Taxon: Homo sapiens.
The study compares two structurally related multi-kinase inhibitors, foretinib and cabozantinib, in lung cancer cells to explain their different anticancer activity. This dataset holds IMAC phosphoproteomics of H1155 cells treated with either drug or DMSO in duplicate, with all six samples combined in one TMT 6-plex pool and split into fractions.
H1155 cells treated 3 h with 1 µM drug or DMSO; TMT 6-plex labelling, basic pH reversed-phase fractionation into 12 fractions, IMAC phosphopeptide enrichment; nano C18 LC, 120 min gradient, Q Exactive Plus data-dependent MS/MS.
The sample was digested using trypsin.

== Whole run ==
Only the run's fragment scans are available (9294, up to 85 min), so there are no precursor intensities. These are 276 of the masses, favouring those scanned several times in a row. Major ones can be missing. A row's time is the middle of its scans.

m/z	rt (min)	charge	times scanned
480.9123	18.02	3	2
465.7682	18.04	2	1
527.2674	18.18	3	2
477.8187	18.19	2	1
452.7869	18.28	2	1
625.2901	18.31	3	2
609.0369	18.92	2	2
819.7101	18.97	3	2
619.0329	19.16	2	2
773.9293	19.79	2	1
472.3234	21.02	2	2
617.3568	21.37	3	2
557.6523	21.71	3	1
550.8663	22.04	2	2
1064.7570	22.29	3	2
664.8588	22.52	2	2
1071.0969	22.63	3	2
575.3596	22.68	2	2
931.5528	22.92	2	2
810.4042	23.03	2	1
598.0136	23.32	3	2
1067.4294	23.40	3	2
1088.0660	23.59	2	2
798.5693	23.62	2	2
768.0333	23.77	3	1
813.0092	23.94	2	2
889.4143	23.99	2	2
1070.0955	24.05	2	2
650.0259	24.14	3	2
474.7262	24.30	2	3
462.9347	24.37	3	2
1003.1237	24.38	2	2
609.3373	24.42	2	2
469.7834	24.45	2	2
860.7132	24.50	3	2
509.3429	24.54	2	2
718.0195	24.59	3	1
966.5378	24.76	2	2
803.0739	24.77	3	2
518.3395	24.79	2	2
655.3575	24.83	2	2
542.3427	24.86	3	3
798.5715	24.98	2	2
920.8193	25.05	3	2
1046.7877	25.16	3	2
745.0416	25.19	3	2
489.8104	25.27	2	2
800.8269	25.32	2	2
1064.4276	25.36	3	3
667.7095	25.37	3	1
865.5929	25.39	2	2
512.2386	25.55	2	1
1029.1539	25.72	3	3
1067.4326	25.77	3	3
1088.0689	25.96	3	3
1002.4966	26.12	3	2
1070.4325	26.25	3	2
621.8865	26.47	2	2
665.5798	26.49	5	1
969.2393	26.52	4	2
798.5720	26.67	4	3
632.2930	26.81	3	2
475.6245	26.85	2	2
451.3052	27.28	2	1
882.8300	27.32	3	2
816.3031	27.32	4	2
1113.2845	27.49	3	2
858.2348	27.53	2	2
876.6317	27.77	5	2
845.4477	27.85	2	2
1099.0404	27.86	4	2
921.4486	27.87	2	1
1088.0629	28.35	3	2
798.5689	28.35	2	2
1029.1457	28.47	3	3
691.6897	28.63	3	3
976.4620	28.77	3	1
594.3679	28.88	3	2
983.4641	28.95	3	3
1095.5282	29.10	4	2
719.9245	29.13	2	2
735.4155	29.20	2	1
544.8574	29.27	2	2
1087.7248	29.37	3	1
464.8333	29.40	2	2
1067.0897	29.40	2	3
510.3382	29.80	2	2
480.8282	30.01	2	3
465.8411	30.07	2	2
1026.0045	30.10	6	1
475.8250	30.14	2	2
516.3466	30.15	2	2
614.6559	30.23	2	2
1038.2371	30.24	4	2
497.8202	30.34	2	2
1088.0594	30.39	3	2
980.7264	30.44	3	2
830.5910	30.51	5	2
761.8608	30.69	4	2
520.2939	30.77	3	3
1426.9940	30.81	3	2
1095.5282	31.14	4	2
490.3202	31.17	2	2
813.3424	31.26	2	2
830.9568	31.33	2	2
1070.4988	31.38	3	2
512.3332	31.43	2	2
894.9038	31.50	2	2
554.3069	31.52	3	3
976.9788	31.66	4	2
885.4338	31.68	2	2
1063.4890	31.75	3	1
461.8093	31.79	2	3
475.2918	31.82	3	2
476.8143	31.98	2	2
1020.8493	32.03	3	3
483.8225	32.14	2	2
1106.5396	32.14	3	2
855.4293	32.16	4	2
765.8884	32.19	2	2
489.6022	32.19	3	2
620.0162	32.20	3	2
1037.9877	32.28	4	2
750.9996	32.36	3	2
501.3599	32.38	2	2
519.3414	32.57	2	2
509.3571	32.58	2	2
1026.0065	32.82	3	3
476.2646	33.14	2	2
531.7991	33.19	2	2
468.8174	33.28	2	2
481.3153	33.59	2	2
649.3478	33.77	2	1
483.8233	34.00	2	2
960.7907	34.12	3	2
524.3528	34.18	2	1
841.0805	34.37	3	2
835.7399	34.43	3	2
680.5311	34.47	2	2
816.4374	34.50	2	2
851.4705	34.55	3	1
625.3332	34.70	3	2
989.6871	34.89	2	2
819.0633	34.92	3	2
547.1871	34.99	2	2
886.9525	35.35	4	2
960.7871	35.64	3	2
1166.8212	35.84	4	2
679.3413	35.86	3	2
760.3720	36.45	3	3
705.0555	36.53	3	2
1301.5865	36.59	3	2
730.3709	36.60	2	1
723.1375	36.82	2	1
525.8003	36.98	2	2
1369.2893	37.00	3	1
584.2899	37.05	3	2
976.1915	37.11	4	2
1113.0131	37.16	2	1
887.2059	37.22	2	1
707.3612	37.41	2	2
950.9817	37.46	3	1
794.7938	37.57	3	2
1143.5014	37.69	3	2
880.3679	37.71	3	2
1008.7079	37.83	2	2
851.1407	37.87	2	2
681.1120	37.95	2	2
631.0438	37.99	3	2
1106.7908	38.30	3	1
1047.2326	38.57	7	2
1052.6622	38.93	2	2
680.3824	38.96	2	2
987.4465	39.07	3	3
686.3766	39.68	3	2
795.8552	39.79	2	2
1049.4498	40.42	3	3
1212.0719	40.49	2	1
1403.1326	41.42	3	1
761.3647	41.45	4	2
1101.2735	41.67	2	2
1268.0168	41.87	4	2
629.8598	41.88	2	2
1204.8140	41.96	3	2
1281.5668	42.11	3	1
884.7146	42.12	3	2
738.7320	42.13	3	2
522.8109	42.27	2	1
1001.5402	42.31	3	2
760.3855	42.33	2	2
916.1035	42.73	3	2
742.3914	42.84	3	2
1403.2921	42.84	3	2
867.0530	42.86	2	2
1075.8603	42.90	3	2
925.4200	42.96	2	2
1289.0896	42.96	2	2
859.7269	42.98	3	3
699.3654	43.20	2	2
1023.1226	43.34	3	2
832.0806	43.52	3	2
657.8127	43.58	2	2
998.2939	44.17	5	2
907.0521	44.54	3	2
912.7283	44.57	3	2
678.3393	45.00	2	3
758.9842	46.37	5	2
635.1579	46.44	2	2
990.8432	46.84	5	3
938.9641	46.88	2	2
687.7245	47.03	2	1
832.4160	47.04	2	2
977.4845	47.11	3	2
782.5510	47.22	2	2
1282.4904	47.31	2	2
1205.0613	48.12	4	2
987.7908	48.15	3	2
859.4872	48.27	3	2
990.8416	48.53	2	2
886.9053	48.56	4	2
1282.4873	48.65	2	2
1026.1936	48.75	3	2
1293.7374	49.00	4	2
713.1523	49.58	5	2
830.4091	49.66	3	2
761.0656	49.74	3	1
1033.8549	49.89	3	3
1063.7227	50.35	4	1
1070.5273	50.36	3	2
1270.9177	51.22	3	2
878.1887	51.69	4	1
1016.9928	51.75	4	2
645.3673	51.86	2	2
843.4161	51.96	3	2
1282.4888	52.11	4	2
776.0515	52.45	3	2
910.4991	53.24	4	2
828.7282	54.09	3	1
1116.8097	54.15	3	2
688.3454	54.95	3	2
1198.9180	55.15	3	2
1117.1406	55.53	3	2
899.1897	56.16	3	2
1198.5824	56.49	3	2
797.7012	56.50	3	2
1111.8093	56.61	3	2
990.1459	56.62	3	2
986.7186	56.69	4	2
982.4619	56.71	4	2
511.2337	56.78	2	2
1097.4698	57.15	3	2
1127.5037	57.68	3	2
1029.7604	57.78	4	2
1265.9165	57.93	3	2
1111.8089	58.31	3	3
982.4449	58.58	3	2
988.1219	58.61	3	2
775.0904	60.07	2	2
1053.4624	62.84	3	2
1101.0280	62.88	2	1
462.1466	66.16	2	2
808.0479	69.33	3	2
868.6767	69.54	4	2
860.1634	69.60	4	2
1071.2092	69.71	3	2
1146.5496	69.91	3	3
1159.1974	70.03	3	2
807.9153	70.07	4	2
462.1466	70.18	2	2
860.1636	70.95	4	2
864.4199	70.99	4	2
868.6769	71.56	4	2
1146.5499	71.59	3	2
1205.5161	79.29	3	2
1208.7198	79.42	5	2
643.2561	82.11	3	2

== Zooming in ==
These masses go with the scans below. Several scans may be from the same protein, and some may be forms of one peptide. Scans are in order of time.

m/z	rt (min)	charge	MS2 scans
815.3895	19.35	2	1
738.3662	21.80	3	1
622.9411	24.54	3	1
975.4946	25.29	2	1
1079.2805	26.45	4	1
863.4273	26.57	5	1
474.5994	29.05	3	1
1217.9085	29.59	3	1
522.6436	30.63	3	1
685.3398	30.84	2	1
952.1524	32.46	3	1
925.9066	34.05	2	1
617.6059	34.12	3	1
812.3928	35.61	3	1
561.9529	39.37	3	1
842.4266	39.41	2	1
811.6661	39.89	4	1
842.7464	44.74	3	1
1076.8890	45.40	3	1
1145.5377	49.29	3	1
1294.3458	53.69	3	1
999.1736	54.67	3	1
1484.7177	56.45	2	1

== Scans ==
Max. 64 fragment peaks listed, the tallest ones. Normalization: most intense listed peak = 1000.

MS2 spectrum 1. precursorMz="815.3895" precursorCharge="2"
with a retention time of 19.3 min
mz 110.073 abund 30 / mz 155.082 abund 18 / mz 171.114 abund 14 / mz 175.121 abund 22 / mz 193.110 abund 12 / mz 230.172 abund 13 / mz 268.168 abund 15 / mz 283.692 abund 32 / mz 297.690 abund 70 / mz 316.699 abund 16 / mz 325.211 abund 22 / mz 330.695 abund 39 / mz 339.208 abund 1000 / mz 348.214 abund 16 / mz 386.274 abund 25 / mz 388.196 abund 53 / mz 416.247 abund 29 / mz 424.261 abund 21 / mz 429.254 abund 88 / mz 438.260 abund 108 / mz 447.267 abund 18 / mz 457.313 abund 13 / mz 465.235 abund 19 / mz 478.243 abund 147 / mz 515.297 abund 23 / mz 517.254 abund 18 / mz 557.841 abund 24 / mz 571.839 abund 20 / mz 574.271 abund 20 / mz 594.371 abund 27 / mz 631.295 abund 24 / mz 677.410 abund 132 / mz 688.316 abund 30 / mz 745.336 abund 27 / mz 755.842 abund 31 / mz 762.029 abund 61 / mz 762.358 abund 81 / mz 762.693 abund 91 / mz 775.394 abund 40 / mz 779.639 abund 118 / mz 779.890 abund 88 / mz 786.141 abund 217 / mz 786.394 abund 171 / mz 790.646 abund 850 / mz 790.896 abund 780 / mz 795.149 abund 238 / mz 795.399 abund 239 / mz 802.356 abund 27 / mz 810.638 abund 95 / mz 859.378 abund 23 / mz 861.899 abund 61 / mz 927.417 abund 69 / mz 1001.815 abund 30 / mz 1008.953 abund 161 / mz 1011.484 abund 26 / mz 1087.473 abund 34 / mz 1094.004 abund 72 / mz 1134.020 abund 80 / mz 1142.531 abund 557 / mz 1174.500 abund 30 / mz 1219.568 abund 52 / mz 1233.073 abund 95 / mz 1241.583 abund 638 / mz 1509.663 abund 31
Call: [TMT6plex]-SHGSGGGGGGGGGGGGGNR isolated at M+2
Reliability: probable
Annotated peaks:
110.073 → Imm-H
175.121 → y1
230.172 → cleaved tag
517.254 → y6
574.271 → y7
631.295 → y8
688.316 → y9
745.336 → y10
802.356 → y11
859.378 → y12
1174.500 → y17

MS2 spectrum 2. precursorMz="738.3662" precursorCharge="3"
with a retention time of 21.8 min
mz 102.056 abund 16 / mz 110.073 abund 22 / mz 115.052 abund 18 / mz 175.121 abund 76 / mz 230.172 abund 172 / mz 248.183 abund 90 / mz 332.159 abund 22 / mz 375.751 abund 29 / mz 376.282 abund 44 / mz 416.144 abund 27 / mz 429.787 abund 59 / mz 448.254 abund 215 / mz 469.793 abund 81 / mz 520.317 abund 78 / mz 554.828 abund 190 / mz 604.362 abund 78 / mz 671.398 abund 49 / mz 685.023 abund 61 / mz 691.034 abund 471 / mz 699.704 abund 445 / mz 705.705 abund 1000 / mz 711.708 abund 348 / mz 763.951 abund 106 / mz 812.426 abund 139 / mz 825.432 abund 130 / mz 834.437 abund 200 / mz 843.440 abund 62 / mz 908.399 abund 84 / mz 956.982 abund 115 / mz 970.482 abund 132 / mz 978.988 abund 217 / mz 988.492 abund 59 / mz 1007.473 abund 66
Call: [TMT6plex]-YK[TMT6plex]STTS[Phospho]VSEEDVSSR
Reliability: probable
Annotated peaks:
102.056 → Imm-E
175.121 → y1
230.172 → cleaved tag
332.159 → y3-NH3
375.751 → b2^2+
448.254 → y4
469.793 → b4^2+
520.317 → b5^2+
554.828 → b6-H3PO4^2+
604.362 → b7-H3PO4^2+
705.705 → precursor-H3PO4^3+
834.437 → b11-H3PO4^2+
908.399 → y8
1007.473 → y9

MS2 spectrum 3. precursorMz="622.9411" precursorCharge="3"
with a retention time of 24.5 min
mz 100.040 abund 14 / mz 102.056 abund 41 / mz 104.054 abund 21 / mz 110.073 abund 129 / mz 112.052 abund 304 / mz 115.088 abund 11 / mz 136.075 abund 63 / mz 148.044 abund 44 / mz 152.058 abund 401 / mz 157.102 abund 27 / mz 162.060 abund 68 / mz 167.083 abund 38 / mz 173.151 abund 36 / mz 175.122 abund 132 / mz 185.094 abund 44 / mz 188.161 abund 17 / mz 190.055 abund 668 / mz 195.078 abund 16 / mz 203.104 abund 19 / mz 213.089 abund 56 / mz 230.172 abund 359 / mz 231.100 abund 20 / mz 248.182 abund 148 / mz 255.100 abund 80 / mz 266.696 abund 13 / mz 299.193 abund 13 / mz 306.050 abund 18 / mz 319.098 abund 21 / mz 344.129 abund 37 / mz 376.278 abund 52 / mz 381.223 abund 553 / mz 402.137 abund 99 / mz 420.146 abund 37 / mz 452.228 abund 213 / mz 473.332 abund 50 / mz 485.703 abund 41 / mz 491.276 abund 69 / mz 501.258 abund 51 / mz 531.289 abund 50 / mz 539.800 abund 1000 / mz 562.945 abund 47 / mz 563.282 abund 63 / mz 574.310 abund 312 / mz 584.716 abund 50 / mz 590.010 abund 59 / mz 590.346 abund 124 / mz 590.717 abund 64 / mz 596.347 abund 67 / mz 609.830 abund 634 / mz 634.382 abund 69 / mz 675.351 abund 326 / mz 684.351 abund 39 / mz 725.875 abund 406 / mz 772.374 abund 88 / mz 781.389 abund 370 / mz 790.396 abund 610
Call: [Acetyl]-M[Oxidation]ETMAS[Phospho]PGK[TMT6plex]DNYR
Reliability: secure
Annotated peaks:
102.056 → Imm-E
104.054 → Imm-M
136.075 → Imm-Y
162.060 → a1
175.122 → y1
190.055 → b1
203.104 → int(ET-CO)
213.089 → int(ET-H2O)
230.172 → cleaved tag
231.100 → int(ET)
255.100 → b2-CH4SO
319.098 → b2
402.137 → b3-H2O
420.146 → b3
452.228 → y3
491.276 → y6^2+
531.289 → y7-NH3^2+
539.800 → y7^2+
574.310 → y8-H3PO4^2+
609.830 → y9-H3PO4^2+
675.351 → y10-H3PO4^2+
725.875 → y11-H3PO4^2+
790.396 → y12-H3PO4^2+

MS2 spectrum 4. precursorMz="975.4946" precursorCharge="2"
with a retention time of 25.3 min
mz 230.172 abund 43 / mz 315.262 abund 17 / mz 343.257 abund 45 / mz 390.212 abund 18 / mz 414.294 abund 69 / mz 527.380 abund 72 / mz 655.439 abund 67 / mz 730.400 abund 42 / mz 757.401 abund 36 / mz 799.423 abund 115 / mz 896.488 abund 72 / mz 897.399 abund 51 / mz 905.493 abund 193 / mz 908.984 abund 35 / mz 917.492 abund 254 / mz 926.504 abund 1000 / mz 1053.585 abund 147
Call: [TMT6plex]-LAIQGPEDS[Phospho]PSRQSR
Reliability: probable
Also possible: [TMT6plex]-LAIQGPEDSPS[Phospho]RQSR (outside chance)
The doubt is over which residue is modified.
Annotated peaks for the leading candidate:
230.172 → cleaved tag
315.262 → a1
343.257 → b1
390.212 → y3
414.294 → b2
527.380 → b3
655.439 → b4
730.400 → y6
799.423 → y7-H3PO4
897.399 → y7
926.504 → precursor-H3PO4^2+
1053.585 → b8

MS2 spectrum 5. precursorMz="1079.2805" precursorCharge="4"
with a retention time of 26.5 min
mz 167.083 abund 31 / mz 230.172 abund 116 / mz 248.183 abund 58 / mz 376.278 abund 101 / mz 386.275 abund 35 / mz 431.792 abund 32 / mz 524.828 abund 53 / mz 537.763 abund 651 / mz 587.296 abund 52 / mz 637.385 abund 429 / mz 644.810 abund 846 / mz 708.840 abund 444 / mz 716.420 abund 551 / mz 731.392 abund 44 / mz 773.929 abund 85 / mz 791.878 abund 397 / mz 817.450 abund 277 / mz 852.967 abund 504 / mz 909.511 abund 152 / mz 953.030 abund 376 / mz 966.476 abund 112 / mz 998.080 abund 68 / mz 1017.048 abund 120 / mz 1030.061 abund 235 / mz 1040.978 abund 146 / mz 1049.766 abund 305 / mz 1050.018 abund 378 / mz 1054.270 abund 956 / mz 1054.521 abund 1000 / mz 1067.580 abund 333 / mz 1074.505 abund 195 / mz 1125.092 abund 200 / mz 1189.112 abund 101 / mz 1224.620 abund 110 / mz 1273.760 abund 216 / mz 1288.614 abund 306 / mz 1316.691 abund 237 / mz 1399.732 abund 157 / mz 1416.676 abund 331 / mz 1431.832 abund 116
Call: [TMT6plex]-REESPMDVDQPS[Phospho]PSAQDTQSIASDGTPQGEK[TMT6plex]EK[TMT6plex] isolated at M+2
Reliability: probable
Annotated peaks:
230.172 → cleaved tag
376.278 → y1
386.275 → b1
431.792 → y3^2+
524.828 → y5^2+
537.763 → b7^2+
587.296 → b8^2+
637.385 → y7^2+
644.810 → b9^2+
708.840 → b10^2+
716.420 → y9^2+
731.392 → b4
773.929 → y10^2+
791.878 → b12-H3PO4^2+
817.450 → y11^2+
852.967 → y12^2+
909.511 → y13^2+
953.030 → y14^2+
1017.048 → y15^2+
1040.978 → b17-H3PO4^2+
1067.580 → y16^2+
1074.505 → b7
1125.092 → y17^2+
1189.112 → y18^2+
1273.760 → y7
1288.614 → b9
1316.691 → y21^2+
1399.732 → y23-H3PO4^2+
1416.676 → b10
1431.832 → y9

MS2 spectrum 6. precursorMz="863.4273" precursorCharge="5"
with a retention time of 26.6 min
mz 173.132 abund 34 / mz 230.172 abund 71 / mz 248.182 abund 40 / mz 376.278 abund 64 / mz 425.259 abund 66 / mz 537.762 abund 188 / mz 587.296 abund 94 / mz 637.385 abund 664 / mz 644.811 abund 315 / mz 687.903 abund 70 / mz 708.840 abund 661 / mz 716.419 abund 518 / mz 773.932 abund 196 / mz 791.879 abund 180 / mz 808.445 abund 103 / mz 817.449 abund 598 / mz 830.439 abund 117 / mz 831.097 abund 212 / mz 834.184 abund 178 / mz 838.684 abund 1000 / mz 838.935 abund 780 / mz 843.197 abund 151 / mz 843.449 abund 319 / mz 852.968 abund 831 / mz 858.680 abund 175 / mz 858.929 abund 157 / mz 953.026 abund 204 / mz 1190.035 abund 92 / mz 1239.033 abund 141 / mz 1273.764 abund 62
Call: [TMT6plex]-REESPMDVDQPS[Phospho]PSAQDTQSIASDGTPQGEK[TMT6plex]EK[TMT6plex] isolated at M+1
Reliability: favoured
Annotated peaks:
230.172 → cleaved tag
376.278 → y1
425.259 → y7^3+
537.762 → b7^2+
587.296 → b8^2+
637.385 → y7^2+
644.811 → b9^2+
687.903 → y8^2+
708.840 → b10^2+
716.419 → y9^2+
773.932 → y10^2+
791.879 → b12-H3PO4^2+
808.445 → y11-H2O^2+
817.449 → y11^2+
852.968 → y12^2+
953.026 → y14^2+
1239.033 → b20-H2O^2+
1273.764 → y7

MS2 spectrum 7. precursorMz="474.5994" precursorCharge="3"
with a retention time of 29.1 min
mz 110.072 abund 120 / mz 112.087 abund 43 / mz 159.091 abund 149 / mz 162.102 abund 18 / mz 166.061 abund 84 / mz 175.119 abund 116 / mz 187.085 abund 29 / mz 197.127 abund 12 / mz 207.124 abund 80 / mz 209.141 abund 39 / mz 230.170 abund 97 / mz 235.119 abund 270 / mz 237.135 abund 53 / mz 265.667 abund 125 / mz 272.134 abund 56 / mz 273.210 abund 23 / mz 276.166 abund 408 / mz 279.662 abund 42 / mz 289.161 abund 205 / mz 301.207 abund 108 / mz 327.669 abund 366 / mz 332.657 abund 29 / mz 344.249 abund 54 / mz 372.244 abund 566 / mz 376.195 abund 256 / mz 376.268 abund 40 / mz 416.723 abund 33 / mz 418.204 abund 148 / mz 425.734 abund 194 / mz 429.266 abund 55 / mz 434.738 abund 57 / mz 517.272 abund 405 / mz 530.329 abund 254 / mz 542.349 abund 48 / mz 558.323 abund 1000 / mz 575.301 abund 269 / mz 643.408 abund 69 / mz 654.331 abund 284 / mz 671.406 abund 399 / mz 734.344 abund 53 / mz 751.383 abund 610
Call: [TMT6plex]-AAWIPHVENR
Reliability: secure
Annotated peaks:
110.072 → Imm-H
112.087 → Imm-R-NH3
159.091 → Imm-W
175.119 → y1
207.124 → int(PH-CO)
209.141 → int(HV-CO)
230.170 → cleaved tag
235.119 → int(PH)
237.135 → int(HV)
272.134 → y2-NH3
273.210 → a1
289.161 → y2
301.207 → b1
327.669 → y5^2+
344.249 → a2
372.244 → b2
376.195 → y6^2+
418.204 → y3
517.272 → y4
530.329 → a3
558.323 → b3
643.408 → a4
654.331 → y5
671.406 → b4
751.383 → y6

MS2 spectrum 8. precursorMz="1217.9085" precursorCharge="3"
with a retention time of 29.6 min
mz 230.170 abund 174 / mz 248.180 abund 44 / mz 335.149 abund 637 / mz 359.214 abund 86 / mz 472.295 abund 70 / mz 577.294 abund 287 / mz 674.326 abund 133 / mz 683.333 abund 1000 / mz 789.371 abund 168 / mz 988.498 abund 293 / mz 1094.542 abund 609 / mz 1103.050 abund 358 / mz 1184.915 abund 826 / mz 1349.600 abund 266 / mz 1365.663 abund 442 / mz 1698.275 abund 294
Call: [TMT6plex]-ELSQC[Carbamidomethyl]NC[Carbamidomethyl]IDLSK[TMT6plex]S[Phospho]PDPDK[TMT6plex]STGTDC[Carbamidomethyl]R isolated at M+1
Reliability: favoured
Also possible: [TMT6plex]-ELSQC[Carbamidomethyl]NC[Carbamidomethyl]IDLS[Phospho]K[TMT6plex]SPDPDK[TMT6plex]STGTDC[Carbamidomethyl]R isolated at M+1 (outside chance)
The doubt is over which residue is modified.
Annotated peaks for the leading candidate:
230.170 → cleaved tag
335.149 → y2
359.214 → b1
472.295 → b2
577.294 → y8^2+
674.326 → y10-H2O^2+
683.333 → y10^2+
789.371 → y12^2+
988.498 → b13-H3PO4^2+
1094.542 → b15-H3PO4^2+
1184.915 → precursor-H3PO4^3+
1349.600 → b9
1365.663 → y10

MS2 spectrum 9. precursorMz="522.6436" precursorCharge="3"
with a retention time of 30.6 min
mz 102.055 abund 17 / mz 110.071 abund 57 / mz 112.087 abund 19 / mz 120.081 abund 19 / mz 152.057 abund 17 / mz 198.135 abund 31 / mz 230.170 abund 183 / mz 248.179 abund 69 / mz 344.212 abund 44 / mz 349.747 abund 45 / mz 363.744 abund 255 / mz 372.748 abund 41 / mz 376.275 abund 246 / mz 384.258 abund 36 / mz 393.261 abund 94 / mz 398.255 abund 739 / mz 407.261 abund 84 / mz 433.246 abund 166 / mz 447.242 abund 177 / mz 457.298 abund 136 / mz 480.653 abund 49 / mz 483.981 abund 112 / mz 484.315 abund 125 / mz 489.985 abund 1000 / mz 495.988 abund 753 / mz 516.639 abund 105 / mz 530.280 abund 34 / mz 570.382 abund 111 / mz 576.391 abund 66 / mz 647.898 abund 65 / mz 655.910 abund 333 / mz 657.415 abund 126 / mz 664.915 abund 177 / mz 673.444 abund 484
Call: [TMT6plex]-NLLRS[Phospho]PSIK[TMT6plex]
Reliability: secure
Annotated peaks:
112.087 → Imm-R-NH3
230.170 → cleaved tag
344.212 → b1
363.744 → b4^2+
376.275 → y1
398.255 → b5-H3PO4^2+
447.242 → b5^2+
457.298 → b2
489.985 → precursor-H3PO4^3+
516.639 → precursor-H2O^3+
530.280 → b7-H2O^2+
570.382 → b3
576.391 → y3
673.444 → y4

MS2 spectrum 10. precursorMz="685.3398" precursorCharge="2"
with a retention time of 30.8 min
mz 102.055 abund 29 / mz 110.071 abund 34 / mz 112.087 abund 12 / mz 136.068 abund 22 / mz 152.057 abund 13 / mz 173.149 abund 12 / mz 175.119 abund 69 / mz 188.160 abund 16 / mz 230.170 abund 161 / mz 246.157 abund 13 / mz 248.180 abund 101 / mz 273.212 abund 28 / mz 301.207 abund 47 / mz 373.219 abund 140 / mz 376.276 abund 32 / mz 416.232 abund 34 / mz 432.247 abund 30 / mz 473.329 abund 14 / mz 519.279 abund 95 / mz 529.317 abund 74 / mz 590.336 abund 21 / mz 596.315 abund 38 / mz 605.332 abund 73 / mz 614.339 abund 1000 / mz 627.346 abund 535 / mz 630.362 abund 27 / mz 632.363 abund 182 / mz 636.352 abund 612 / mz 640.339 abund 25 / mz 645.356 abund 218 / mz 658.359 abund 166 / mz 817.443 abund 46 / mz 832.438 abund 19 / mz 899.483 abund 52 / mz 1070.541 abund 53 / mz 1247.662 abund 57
Call: [TMT6plex]-AMSIPTS[Phospho]PTR
Reliability: probable
Also possible: [TMT6plex]-AMSIPT[Phospho]SPTR (outside chance)
The doubt is over which residue is modified.
Annotated peaks for the leading candidate:
112.087 → Imm-R-NH3
175.119 → y1
230.170 → cleaved tag
273.212 → a1
301.207 → b1
373.219 → y3
432.247 → b2
519.279 → b3
632.363 → b4
636.352 → precursor-H3PO4^2+
640.339 → y6-H3PO4
899.483 → b7-H3PO4

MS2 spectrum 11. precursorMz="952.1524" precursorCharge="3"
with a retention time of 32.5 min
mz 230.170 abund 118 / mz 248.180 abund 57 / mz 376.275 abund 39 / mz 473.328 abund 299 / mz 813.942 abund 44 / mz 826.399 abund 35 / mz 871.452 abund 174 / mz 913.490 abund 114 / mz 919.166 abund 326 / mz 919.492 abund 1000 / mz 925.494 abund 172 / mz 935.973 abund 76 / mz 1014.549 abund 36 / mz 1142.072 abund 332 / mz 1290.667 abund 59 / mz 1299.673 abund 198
Call: [TMT6plex]-GGSGSHNWGTVK[TMT6plex]DELTES[Phospho]PK[TMT6plex] isolated at M+1
Reliability: favoured
Also possible: [TMT6plex]-GGSGSHNWGTVK[TMT6plex]DELT[Phospho]ESPK[TMT6plex] isolated at M+1 (outside chance)
The doubt is over which residue is modified.
Annotated peaks for the leading candidate:
230.170 → cleaved tag
376.275 → y1
473.328 → y2
813.942 → b12^2+
826.399 → b7
871.452 → b13^2+
919.166 → precursor-H3PO4^3+
935.973 → b14^2+
1142.072 → b18-H3PO4^2+

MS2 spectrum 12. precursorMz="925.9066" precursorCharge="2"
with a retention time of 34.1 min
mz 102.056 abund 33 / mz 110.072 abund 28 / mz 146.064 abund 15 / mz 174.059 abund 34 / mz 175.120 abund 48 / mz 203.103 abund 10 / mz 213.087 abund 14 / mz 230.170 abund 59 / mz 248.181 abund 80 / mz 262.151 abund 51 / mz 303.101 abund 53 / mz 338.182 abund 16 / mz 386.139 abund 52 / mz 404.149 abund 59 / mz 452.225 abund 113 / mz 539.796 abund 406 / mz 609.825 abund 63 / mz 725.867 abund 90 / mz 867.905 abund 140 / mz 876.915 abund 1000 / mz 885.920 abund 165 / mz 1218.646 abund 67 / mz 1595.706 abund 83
Compared with scan 3, the neutral mass is about 16.00 Da lighter. Recurring here: scan 3's y1, y3 and y7^2+. Moved by the same mass: that scan's b2 to 303.101, b3 to 404.149.
Call: [Acetyl]-METMAS[Phospho]PGK[TMT6plex]DNYR
Reliability: secure
Annotated peaks:
102.056 → Imm-E
146.064 → a1
174.059 → b1
175.120 → y1
230.170 → cleaved tag
303.101 → b2
338.182 → y2
386.139 → b3-H2O
404.149 → b3
452.225 → y3
539.796 → y7^2+
609.825 → y9-H3PO4^2+
725.867 → y11-H3PO4^2+
876.915 → precursor-H3PO4^2+
1218.646 → y9-H3PO4

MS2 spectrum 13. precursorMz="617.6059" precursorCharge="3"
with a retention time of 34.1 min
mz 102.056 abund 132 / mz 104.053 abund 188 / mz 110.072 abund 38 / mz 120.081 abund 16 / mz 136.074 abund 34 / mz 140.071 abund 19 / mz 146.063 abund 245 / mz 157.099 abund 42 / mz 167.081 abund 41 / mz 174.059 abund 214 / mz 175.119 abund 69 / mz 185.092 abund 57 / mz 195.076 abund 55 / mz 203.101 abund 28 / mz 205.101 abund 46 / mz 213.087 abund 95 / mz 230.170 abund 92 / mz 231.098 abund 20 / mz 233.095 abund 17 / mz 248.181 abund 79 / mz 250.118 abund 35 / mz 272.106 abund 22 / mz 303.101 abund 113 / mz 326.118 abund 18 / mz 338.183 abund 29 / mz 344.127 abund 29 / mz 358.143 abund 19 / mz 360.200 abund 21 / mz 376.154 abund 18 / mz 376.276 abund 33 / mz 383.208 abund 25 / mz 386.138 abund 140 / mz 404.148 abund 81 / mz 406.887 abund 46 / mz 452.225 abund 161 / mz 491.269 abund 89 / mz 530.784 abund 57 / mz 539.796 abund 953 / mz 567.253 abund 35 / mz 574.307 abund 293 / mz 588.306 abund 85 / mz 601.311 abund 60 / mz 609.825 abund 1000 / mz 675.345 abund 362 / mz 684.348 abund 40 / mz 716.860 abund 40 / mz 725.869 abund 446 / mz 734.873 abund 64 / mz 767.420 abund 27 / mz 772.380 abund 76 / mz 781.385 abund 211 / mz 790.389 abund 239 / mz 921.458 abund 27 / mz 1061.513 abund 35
Same neutral mass as scan 12, in a different charge state and at about the same time. Shared peaks include that scan's b1, b2, b3, y1, y2, y3 and y7^2+.
Call: [Acetyl]-METMAS[Phospho]PGK[TMT6plex]DNYR
Reliability: secure
Annotated peaks:
102.056 → Imm-E
104.053 → Imm-M
136.074 → Imm-Y
146.063 → a1
174.059 → b1
175.119 → y1
203.101 → int(ET-CO)
205.101 → int(TM-CO)
213.087 → int(ET-H2O)
230.170 → cleaved tag
231.098 → int(ET)
233.095 → int(TM)
303.101 → b2
338.183 → y2
376.154 → a3
386.138 → b3-H2O
404.148 → b3
452.225 → y3
491.269 → y6^2+
539.796 → y7^2+
567.253 → y4
574.307 → y8-H3PO4^2+
609.825 → y9-H3PO4^2+
675.345 → y10-H3PO4^2+
725.869 → y11-H3PO4^2+
790.389 → y12-H3PO4^2+

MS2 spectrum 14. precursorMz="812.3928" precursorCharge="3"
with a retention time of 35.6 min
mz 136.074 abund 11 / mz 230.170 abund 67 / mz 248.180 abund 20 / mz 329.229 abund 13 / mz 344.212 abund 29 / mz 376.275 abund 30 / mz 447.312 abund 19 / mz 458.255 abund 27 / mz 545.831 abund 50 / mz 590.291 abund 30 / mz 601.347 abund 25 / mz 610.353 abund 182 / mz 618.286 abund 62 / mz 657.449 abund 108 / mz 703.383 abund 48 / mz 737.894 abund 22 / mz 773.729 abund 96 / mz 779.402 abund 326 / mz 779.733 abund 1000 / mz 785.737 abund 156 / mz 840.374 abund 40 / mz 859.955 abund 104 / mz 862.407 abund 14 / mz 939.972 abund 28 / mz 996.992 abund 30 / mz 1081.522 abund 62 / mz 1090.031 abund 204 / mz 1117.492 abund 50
Call: [TMT6plex]-NNC[Carbamidomethyl]PFS[Phospho]ADENYRPLAK[TMT6plex] isolated at M+1
Reliability: secure
Annotated peaks:
136.074 → Imm-Y
230.170 → cleaved tag
329.229 → y4^2+
344.212 → b1
376.275 → y1
447.312 → y2
458.255 → b2
545.831 → y7^2+
590.291 → a3
601.347 → y8-H2O^2+
610.353 → y8^2+
618.286 → b3
657.449 → y4
703.383 → y10^2+
737.894 → y11-H3PO4^2+
779.402 → precursor-H3PO4^3+
779.733 → precursor-H3PO4^3+ isotope
840.374 → b12-H3PO4^2+
859.955 → y13-H3PO4^2+
862.407 → b5
939.972 → y14-H3PO4^2+
996.992 → y15-H3PO4^2+
1117.492 → b8-H3PO4

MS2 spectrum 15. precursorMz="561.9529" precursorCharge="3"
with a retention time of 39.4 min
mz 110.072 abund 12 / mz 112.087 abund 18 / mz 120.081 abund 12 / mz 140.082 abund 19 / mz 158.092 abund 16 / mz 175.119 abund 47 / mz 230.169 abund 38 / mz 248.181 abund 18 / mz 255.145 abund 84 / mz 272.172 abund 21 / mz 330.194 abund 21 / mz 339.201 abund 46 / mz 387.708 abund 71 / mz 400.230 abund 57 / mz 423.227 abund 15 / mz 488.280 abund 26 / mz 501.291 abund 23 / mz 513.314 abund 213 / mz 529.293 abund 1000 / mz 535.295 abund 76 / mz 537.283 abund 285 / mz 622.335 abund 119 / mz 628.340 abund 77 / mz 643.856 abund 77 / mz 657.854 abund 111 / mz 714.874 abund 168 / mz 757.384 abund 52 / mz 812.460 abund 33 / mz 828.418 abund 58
Call: [TMT6plex]-FGS[Phospho]RDALDLGAPR
Reliability: secure
Annotated peaks:
112.087 → Imm-R-NH3
120.081 → Imm-F
158.092 → y1-NH3
175.119 → y1
230.169 → cleaved tag
255.145 → y2-NH3
272.172 → y2
330.194 → b4-H3PO4^2+
339.201 → int(LGAP)
387.708 → b5-H3PO4^2+
400.230 → y4
423.227 → b6-H3PO4^2+
513.314 → y5
529.293 → precursor-H3PO4^3+
537.283 → b8-H3PO4^2+
622.335 → b10-H3PO4^2+
628.340 → y6
657.854 → b11-H3PO4^2+
812.460 → y8

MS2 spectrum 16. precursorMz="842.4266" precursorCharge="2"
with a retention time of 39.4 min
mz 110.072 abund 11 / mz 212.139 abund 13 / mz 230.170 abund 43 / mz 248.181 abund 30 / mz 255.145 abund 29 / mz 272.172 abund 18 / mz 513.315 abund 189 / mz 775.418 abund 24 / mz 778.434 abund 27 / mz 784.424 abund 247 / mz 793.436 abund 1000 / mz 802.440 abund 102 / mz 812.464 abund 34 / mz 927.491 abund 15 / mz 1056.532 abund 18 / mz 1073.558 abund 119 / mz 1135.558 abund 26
The same neutral mass as scan 15, in a different charge state and at about the same time. The peaks in common include scan 15's y2, y5 and y8.
Call: [TMT6plex]-FGS[Phospho]RDALDLGAPR
Reliability: probable
Annotated peaks:
230.170 → cleaved tag
255.145 → y2-NH3
272.172 → y2
513.315 → y5
793.436 → precursor-H3PO4^2+
812.464 → y8
927.491 → y9
1073.558 → b8-H3PO4

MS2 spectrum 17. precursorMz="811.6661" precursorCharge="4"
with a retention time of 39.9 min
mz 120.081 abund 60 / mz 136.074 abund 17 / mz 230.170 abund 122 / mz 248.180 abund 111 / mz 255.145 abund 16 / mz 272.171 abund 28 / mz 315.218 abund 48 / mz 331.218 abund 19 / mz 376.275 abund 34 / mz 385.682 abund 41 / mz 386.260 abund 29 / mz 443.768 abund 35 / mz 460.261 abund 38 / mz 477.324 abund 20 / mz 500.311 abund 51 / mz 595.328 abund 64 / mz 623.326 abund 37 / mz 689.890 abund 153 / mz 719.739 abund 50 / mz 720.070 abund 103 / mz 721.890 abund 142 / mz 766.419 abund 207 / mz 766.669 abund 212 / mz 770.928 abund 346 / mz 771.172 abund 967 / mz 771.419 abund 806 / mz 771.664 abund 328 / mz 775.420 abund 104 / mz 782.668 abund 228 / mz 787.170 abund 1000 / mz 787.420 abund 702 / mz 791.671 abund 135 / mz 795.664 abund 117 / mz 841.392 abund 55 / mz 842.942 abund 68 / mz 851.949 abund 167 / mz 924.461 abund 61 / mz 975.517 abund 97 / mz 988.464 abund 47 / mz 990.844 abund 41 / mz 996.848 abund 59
Call: [TMT6plex]-TEYM[Oxidation]AFPK[TMT6plex]PFES[Phospho]SSSIGAEK[TMT6plex]PR isolated at M+1
Reliability: outside chance
Also possible: [TMT6plex]-TEYM[Oxidation]AFPK[TMT6plex]PFESSS[Phospho]SIGAEK[TMT6plex]PR isolated at M+1 (outside chance); [TMT6plex]-TEYM[Oxidation]AFPK[TMT6plex]PFESSSS[Phospho]IGAEK[TMT6plex]PR isolated at M+1 (outside chance); [TMT6plex]-TEYM[Oxidation]AFPK[TMT6plex]PFESS[Phospho]SSIGAEK[TMT6plex]PR isolated at M+1 (outside chance)
The doubt is over which residue is modified.
Annotated peaks for the leading candidate:
120.081 → Imm-F
136.074 → Imm-Y
230.170 → cleaved tag
255.145 → y2-NH3
272.171 → y2
315.218 → y3^2+
331.218 → b1
443.768 → y6^2+
460.261 → b2
500.311 → y7^2+
595.328 → a3
623.326 → b3
721.890 → b8^2+
841.392 → b5
851.949 → y14-H3PO4^2+
924.461 → b6-CH4SO
988.464 → b6

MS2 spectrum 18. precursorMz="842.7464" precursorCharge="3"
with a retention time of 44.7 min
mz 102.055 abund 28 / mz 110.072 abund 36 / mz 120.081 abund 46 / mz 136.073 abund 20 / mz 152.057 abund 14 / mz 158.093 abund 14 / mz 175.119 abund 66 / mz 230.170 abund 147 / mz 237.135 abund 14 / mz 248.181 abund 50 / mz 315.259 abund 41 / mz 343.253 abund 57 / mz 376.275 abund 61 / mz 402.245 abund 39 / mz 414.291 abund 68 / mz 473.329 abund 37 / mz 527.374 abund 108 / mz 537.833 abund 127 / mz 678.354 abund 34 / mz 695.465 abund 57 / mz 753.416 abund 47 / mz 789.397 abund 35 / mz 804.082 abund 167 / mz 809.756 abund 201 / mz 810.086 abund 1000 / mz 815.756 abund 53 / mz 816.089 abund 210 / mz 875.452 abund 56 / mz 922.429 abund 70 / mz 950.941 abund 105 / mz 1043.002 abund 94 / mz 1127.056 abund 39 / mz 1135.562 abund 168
Call: [TMT6plex]-IALPAPRGS[Phospho]GTASDDEFENLR isolated at M+1
Reliability: favoured
Also possible: [TMT6plex]-IALPAPRGSGTAS[Phospho]DDEFENLR isolated at M+1 (outside chance)
The doubt is over which residue is modified.
Annotated peaks for the leading candidate:
102.055 → Imm-E
120.081 → Imm-F
158.093 → y1-NH3
175.119 → y1
230.170 → cleaved tag
315.259 → a1
343.253 → b1
402.245 → y3
414.291 → b2
527.374 → b3
537.833 → b9-H3PO4^2+
678.354 → y5
695.465 → b5
753.416 → b14-H3PO4^2+
809.756 → precursor-H3PO4^3+
810.086 → precursor-H3PO4^3+ isotope
875.452 → b16-H3PO4^2+
922.429 → y7
950.941 → y18-H3PO4^2+
1043.002 → y20-H3PO4^2+

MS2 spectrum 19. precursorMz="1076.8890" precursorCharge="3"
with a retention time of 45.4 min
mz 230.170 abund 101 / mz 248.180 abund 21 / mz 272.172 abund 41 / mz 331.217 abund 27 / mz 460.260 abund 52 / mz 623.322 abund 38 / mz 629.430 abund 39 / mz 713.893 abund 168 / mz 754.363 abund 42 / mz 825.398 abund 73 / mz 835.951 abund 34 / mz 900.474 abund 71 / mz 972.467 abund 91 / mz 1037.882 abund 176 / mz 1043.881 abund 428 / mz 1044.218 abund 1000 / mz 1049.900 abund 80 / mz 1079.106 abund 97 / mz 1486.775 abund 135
Call: [TMT6plex]-TEYMAFPK[TMT6plex]PFESSSS[Phospho]IGAEK[TMT6plex]PR isolated at M+2
Reliability: outside chance
Also possible: [TMT6plex]-TEYMAFPK[TMT6plex]PFESSS[Phospho]SIGAEK[TMT6plex]PR isolated at M+2 (outside chance); [TMT6plex]-TEYMAFPK[TMT6plex]PFESS[Phospho]SSIGAEK[TMT6plex]PR isolated at M+2 (outside chance); [TMT6plex]-TEYMAFPK[TMT6plex]PFES[Phospho]SSSIGAEK[TMT6plex]PR isolated at M+2 (outside chance)
The doubt is over which residue is modified.
Annotated peaks for the leading candidate:
230.170 → cleaved tag
272.172 → y2
331.217 → b1
460.260 → b2
623.322 → b3
629.430 → y3
713.893 → b8^2+
754.363 → b4
825.398 → b5
835.951 → b10^2+
900.474 → b11^2+
972.467 → b6
1079.106 → y16-H3PO4^2+

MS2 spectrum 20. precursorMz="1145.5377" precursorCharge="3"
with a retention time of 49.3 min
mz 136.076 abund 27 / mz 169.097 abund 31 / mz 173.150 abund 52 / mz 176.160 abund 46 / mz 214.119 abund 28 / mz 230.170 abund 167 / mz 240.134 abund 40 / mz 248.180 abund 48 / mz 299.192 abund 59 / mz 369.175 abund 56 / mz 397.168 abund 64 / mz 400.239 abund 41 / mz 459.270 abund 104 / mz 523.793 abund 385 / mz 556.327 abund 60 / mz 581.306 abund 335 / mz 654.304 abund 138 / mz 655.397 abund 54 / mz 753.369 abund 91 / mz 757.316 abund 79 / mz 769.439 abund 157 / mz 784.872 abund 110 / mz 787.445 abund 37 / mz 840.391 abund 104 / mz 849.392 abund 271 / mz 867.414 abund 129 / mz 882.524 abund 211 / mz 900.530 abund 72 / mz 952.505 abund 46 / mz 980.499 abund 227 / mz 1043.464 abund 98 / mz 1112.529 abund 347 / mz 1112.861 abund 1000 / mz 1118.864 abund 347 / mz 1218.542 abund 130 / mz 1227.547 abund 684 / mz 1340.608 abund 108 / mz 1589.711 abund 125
Call: [TMT6plex]-S[Phospho]TGVVNIPAAEC[Carbamidomethyl]LDEYEDDEAGQK[TMT6plex]ER isolated at M+1
Reliability: probable
Annotated peaks:
136.076 → Imm-Y
169.097 → int(PA)
214.119 → int(VN)
230.170 → cleaved tag
240.134 → int(PAA)
369.175 → a1
397.168 → b1
400.239 → b2-H3PO4
459.270 → y6^2+
523.793 → y7^2+
556.327 → b4-H3PO4
581.306 → y8^2+
654.304 → b4
655.397 → b5-H3PO4
753.369 → b5
769.439 → b6-H3PO4
784.872 → y11^2+
840.391 → y12-H2O^2+
849.392 → y12^2+
867.414 → b6
882.524 → b7-H3PO4
952.505 → a7
980.499 → b7
1043.464 → y15^2+
1112.529 → precursor-H3PO4^3+
1112.861 → precursor-H3PO4^3+ isotope
1218.542 → y19-H2O^2+
1227.547 → y19^2+

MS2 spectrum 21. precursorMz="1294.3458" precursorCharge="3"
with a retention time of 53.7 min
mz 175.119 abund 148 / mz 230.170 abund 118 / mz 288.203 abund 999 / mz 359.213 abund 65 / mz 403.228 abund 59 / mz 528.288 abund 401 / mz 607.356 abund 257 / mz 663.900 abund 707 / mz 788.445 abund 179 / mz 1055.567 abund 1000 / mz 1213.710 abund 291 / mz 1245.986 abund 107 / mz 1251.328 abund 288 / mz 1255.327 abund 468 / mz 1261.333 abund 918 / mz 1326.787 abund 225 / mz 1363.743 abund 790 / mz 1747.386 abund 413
Call: [TMT6plex]-EVSSRPST[Phospho]PGLSVVSGISATSEDIPNK[TMT6plex]IEDLR isolated at M+2
Reliability: probable
Annotated peaks:
175.119 → y1
230.170 → cleaved tag
288.203 → y2
359.213 → b1
403.228 → y3
528.288 → b8-H3PO4^2+
607.356 → y8^2+
663.900 → y9^2+
788.445 → b5
1055.567 → b8-H3PO4
1213.710 → y8
1326.787 → y9
1363.743 → y24^2+

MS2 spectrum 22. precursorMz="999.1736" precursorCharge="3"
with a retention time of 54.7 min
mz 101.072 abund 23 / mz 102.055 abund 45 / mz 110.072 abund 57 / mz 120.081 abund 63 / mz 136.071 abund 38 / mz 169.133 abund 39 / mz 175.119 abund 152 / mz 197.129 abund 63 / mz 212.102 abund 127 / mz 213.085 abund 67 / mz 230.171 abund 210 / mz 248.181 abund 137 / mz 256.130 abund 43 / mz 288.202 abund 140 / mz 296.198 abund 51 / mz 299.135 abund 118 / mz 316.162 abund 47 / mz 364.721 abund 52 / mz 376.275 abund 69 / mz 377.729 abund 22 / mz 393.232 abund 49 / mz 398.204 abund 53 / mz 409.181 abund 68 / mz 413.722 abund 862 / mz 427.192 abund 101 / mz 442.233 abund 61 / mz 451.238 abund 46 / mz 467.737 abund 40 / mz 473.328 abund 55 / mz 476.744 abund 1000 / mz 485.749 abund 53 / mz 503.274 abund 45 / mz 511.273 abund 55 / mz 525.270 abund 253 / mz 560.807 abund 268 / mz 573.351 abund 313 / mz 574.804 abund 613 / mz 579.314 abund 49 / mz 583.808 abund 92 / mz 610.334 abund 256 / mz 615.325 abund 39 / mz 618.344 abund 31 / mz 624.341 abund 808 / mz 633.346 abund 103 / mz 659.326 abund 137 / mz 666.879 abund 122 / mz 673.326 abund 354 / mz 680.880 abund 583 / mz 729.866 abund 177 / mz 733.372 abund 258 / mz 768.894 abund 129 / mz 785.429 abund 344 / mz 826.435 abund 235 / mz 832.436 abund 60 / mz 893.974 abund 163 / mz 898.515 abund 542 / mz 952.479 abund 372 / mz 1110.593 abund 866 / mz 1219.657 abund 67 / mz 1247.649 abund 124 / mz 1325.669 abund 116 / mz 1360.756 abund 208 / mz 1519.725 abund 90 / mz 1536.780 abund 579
Call: [TMT6plex]-GRGGPGDGS[Phospho]PVVLPNSQPDLPDVWLR isolated at M+1
Reliability: secure
Annotated peaks:
101.072 → Imm-Q
169.133 → int(PV-CO)
175.119 → y1
197.129 → int(PV)
212.102 → int(PN)
213.085 → int(PD)
230.171 → cleaved tag
288.202 → y2
296.198 → int(PVV)
299.135 → int(PNS)
413.722 → b7^2+
427.192 → int(PNSQ)
442.233 → b8^2+
476.744 → b9-H3PO4^2+
525.270 → b10-H3PO4^2+
573.351 → y4
574.804 → b11-H3PO4^2+
624.341 → b12-H3PO4^2+
673.326 → b12^2+
680.880 → b13-H3PO4^2+
729.866 → b13^2+
768.894 → y13^2+
785.429 → y6
826.435 → b7
893.974 → b17-H3PO4^2+
898.515 → y7
952.479 → b9-H3PO4
1110.593 → y9
1360.756 → b13-H3PO4
1536.780 → y13

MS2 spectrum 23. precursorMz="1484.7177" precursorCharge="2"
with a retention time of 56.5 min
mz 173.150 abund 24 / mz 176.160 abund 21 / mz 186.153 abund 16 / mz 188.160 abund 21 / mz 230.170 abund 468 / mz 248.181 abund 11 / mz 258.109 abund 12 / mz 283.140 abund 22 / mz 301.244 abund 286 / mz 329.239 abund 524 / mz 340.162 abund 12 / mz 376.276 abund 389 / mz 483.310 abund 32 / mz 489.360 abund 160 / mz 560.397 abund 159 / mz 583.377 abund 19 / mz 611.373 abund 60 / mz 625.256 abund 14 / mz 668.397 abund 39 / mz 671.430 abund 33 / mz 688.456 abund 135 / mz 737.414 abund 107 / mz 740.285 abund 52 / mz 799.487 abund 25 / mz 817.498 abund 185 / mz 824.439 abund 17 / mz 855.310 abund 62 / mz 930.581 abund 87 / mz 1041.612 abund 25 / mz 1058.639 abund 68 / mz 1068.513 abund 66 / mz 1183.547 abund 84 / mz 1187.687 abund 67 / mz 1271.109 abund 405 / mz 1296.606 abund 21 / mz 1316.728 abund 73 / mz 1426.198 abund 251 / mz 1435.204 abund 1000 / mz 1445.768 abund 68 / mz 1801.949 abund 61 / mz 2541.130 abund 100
Call: [TMT6plex]-VPGQGS[Phospho]SEDDLQEEEQIEQAIK[TMT6plex] isolated at M+1
Reliability: favoured
Also possible: [TMT6plex]-VPGQGSS[Phospho]EDDLQEEEQIEQAIK[TMT6plex] isolated at M+1 (outside chance)
The doubt is over which residue is modified.
Annotated peaks for the leading candidate:
230.170 → cleaved tag
258.109 → int(QE)
283.140 → int(PGQ)
301.244 → a1
329.239 → b1
340.162 → int(PGQG)
376.276 → y1
483.310 → b3
489.360 → y2
560.397 → y3
583.377 → a4
611.373 → b4
668.397 → b5
671.430 → y4-NH3
688.456 → y4
737.414 → b6-H3PO4
799.487 → y5-H2O
817.498 → y5
824.439 → b7-H3PO4
930.581 → y6
1041.612 → y7-NH3
1058.639 → y7
1068.513 → b9-H3PO4
1183.547 → b10-H3PO4
1187.687 → y8
1271.109 → y21-H3PO4^2+
1316.728 → y9
1445.768 → y10
1801.949 → y13

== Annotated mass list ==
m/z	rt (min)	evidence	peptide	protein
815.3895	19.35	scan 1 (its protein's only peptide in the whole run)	[TMT6plex]-SHGSGGGGGGGGGGGGGNR isolated at M+2	DHX57 (rests on one peptide)
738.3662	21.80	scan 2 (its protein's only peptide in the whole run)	[TMT6plex]-YK[TMT6plex]STTS[Phospho]VSEEDVSSR	PAWR (rests on one peptide)
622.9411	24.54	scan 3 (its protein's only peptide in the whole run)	[Acetyl]-M[Oxidation]ETMAS[Phospho]PGK[TMT6plex]DNYR	KPNA6 (rests on one peptide)
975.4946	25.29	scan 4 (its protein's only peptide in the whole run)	[TMT6plex]-LAIQGPEDS[Phospho]PSRQSR (site uncertain)	MLF2 (rests on one peptide)
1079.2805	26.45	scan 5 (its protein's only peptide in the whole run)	[TMT6plex]-REESPMDVDQPS[Phospho]PSAQDTQSIASDGTPQGEK[TMT6plex]EK[TMT6plex] isolated at M+2	HUWE1 (rests on one peptide)
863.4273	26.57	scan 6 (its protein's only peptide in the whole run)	[TMT6plex]-REESPMDVDQPS[Phospho]PSAQDTQSIASDGTPQGEK[TMT6plex]EK[TMT6plex] isolated at M+1 (uncertain)	HUWE1, if the peptide is right (rests on one peptide)
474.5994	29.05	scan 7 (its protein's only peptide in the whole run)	[TMT6plex]-AAWIPHVENR	SCG2 (rests on one peptide)
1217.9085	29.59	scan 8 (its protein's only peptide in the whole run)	[TMT6plex]-ELSQC[Carbamidomethyl]NC[Carbamidomethyl]IDLSK[TMT6plex]S[Phospho]PDPDK[TMT6plex]STGTDC[Carbamidomethyl]R isolated at M+1 (site uncertain)	TUT4 (rests on one peptide)
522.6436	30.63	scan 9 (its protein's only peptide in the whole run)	[TMT6plex]-NLLRS[Phospho]PSIK[TMT6plex]	MAPKBP1 (rests on one peptide)
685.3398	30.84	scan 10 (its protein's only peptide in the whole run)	[TMT6plex]-AMSIPTS[Phospho]PTR (site uncertain)	CRHR1 (or a close relative) (rests on one peptide)
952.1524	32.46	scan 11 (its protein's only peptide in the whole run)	[TMT6plex]-GGSGSHNWGTVK[TMT6plex]DELTES[Phospho]PK[TMT6plex] isolated at M+1 (site uncertain)	SERBP1 (rests on one peptide)
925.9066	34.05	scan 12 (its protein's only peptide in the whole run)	[Acetyl]-METMAS[Phospho]PGK[TMT6plex]DNYR	KPNA6 (rests on one peptide)
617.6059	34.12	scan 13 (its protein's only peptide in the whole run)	[Acetyl]-METMAS[Phospho]PGK[TMT6plex]DNYR	KPNA6 (rests on one peptide)
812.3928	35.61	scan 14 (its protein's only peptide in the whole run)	[TMT6plex]-NNC[Carbamidomethyl]PFS[Phospho]ADENYRPLAK[TMT6plex] isolated at M+1	PCM1 (rests on one peptide)
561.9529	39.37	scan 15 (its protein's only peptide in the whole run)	[TMT6plex]-FGS[Phospho]RDALDLGAPR	CELSR3 (rests on one peptide)
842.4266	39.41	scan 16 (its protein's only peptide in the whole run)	[TMT6plex]-FGS[Phospho]RDALDLGAPR	CELSR3 (rests on one peptide)
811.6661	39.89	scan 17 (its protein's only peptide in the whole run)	[TMT6plex]-TEYM[Oxidation]AFPK[TMT6plex]PFES[Phospho]SSSIGAEK[TMT6plex]PR isolated at M+1 (site uncertain)	PCM1 (rests on one peptide)
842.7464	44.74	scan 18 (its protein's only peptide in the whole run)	[TMT6plex]-IALPAPRGS[Phospho]GTASDDEFENLR isolated at M+1 (site uncertain)	HUWE1 (rests on one peptide)
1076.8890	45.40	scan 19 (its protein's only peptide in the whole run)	[TMT6plex]-TEYMAFPK[TMT6plex]PFESSSS[Phospho]IGAEK[TMT6plex]PR isolated at M+2 (site uncertain)	PCM1 (rests on one peptide)
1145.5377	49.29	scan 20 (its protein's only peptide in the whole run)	[TMT6plex]-S[Phospho]TGVVNIPAAEC[Carbamidomethyl]LDEYEDDEAGQK[TMT6plex]ER isolated at M+1	PAWR (rests on one peptide)
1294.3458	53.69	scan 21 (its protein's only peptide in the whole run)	[TMT6plex]-EVSSRPST[Phospho]PGLSVVSGISATSEDIPNK[TMT6plex]IEDLR isolated at M+2	GAPVD1 (rests on one peptide)
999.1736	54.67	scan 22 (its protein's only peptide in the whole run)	[TMT6plex]-GRGGPGDGS[Phospho]PVVLPNSQPDLPDVWLR isolated at M+1	DISP2 (rests on one peptide)
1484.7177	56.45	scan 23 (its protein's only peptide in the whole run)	[TMT6plex]-VPGQGS[Phospho]SEDDLQEEEQIEQAIK[TMT6plex] isolated at M+1 (site uncertain)	SCG2 (rests on one peptide)

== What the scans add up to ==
- Scans 2 and 20: 2 peptides of PRKC apoptosis WT1 regulator protein (PAWR, Q96IZ0). These scans cover residues 162-187 and 226-240 of its 340 residues.
- Scans 5 and 18: 2 peptides of E3 ubiquitin-protein ligase HUWE1 (HUWE1, Q7Z6Z7). These scans cover residues 1895-1915 and 3805-3837 of its 4374 residues. Scan 6 may belong here too.
- Scans 7 and 23: 2 peptides of Secretogranin-2 (SCG2, P13521). These scans cover residues 481-490 and 527-548 of its 617 residues.
- Scans 14, 17 and 19: 2 peptides of Pericentriolar material 1 protein (PCM1, Q15154). These scans cover residues 955-970 and 1174-1195 of its 2024 residues.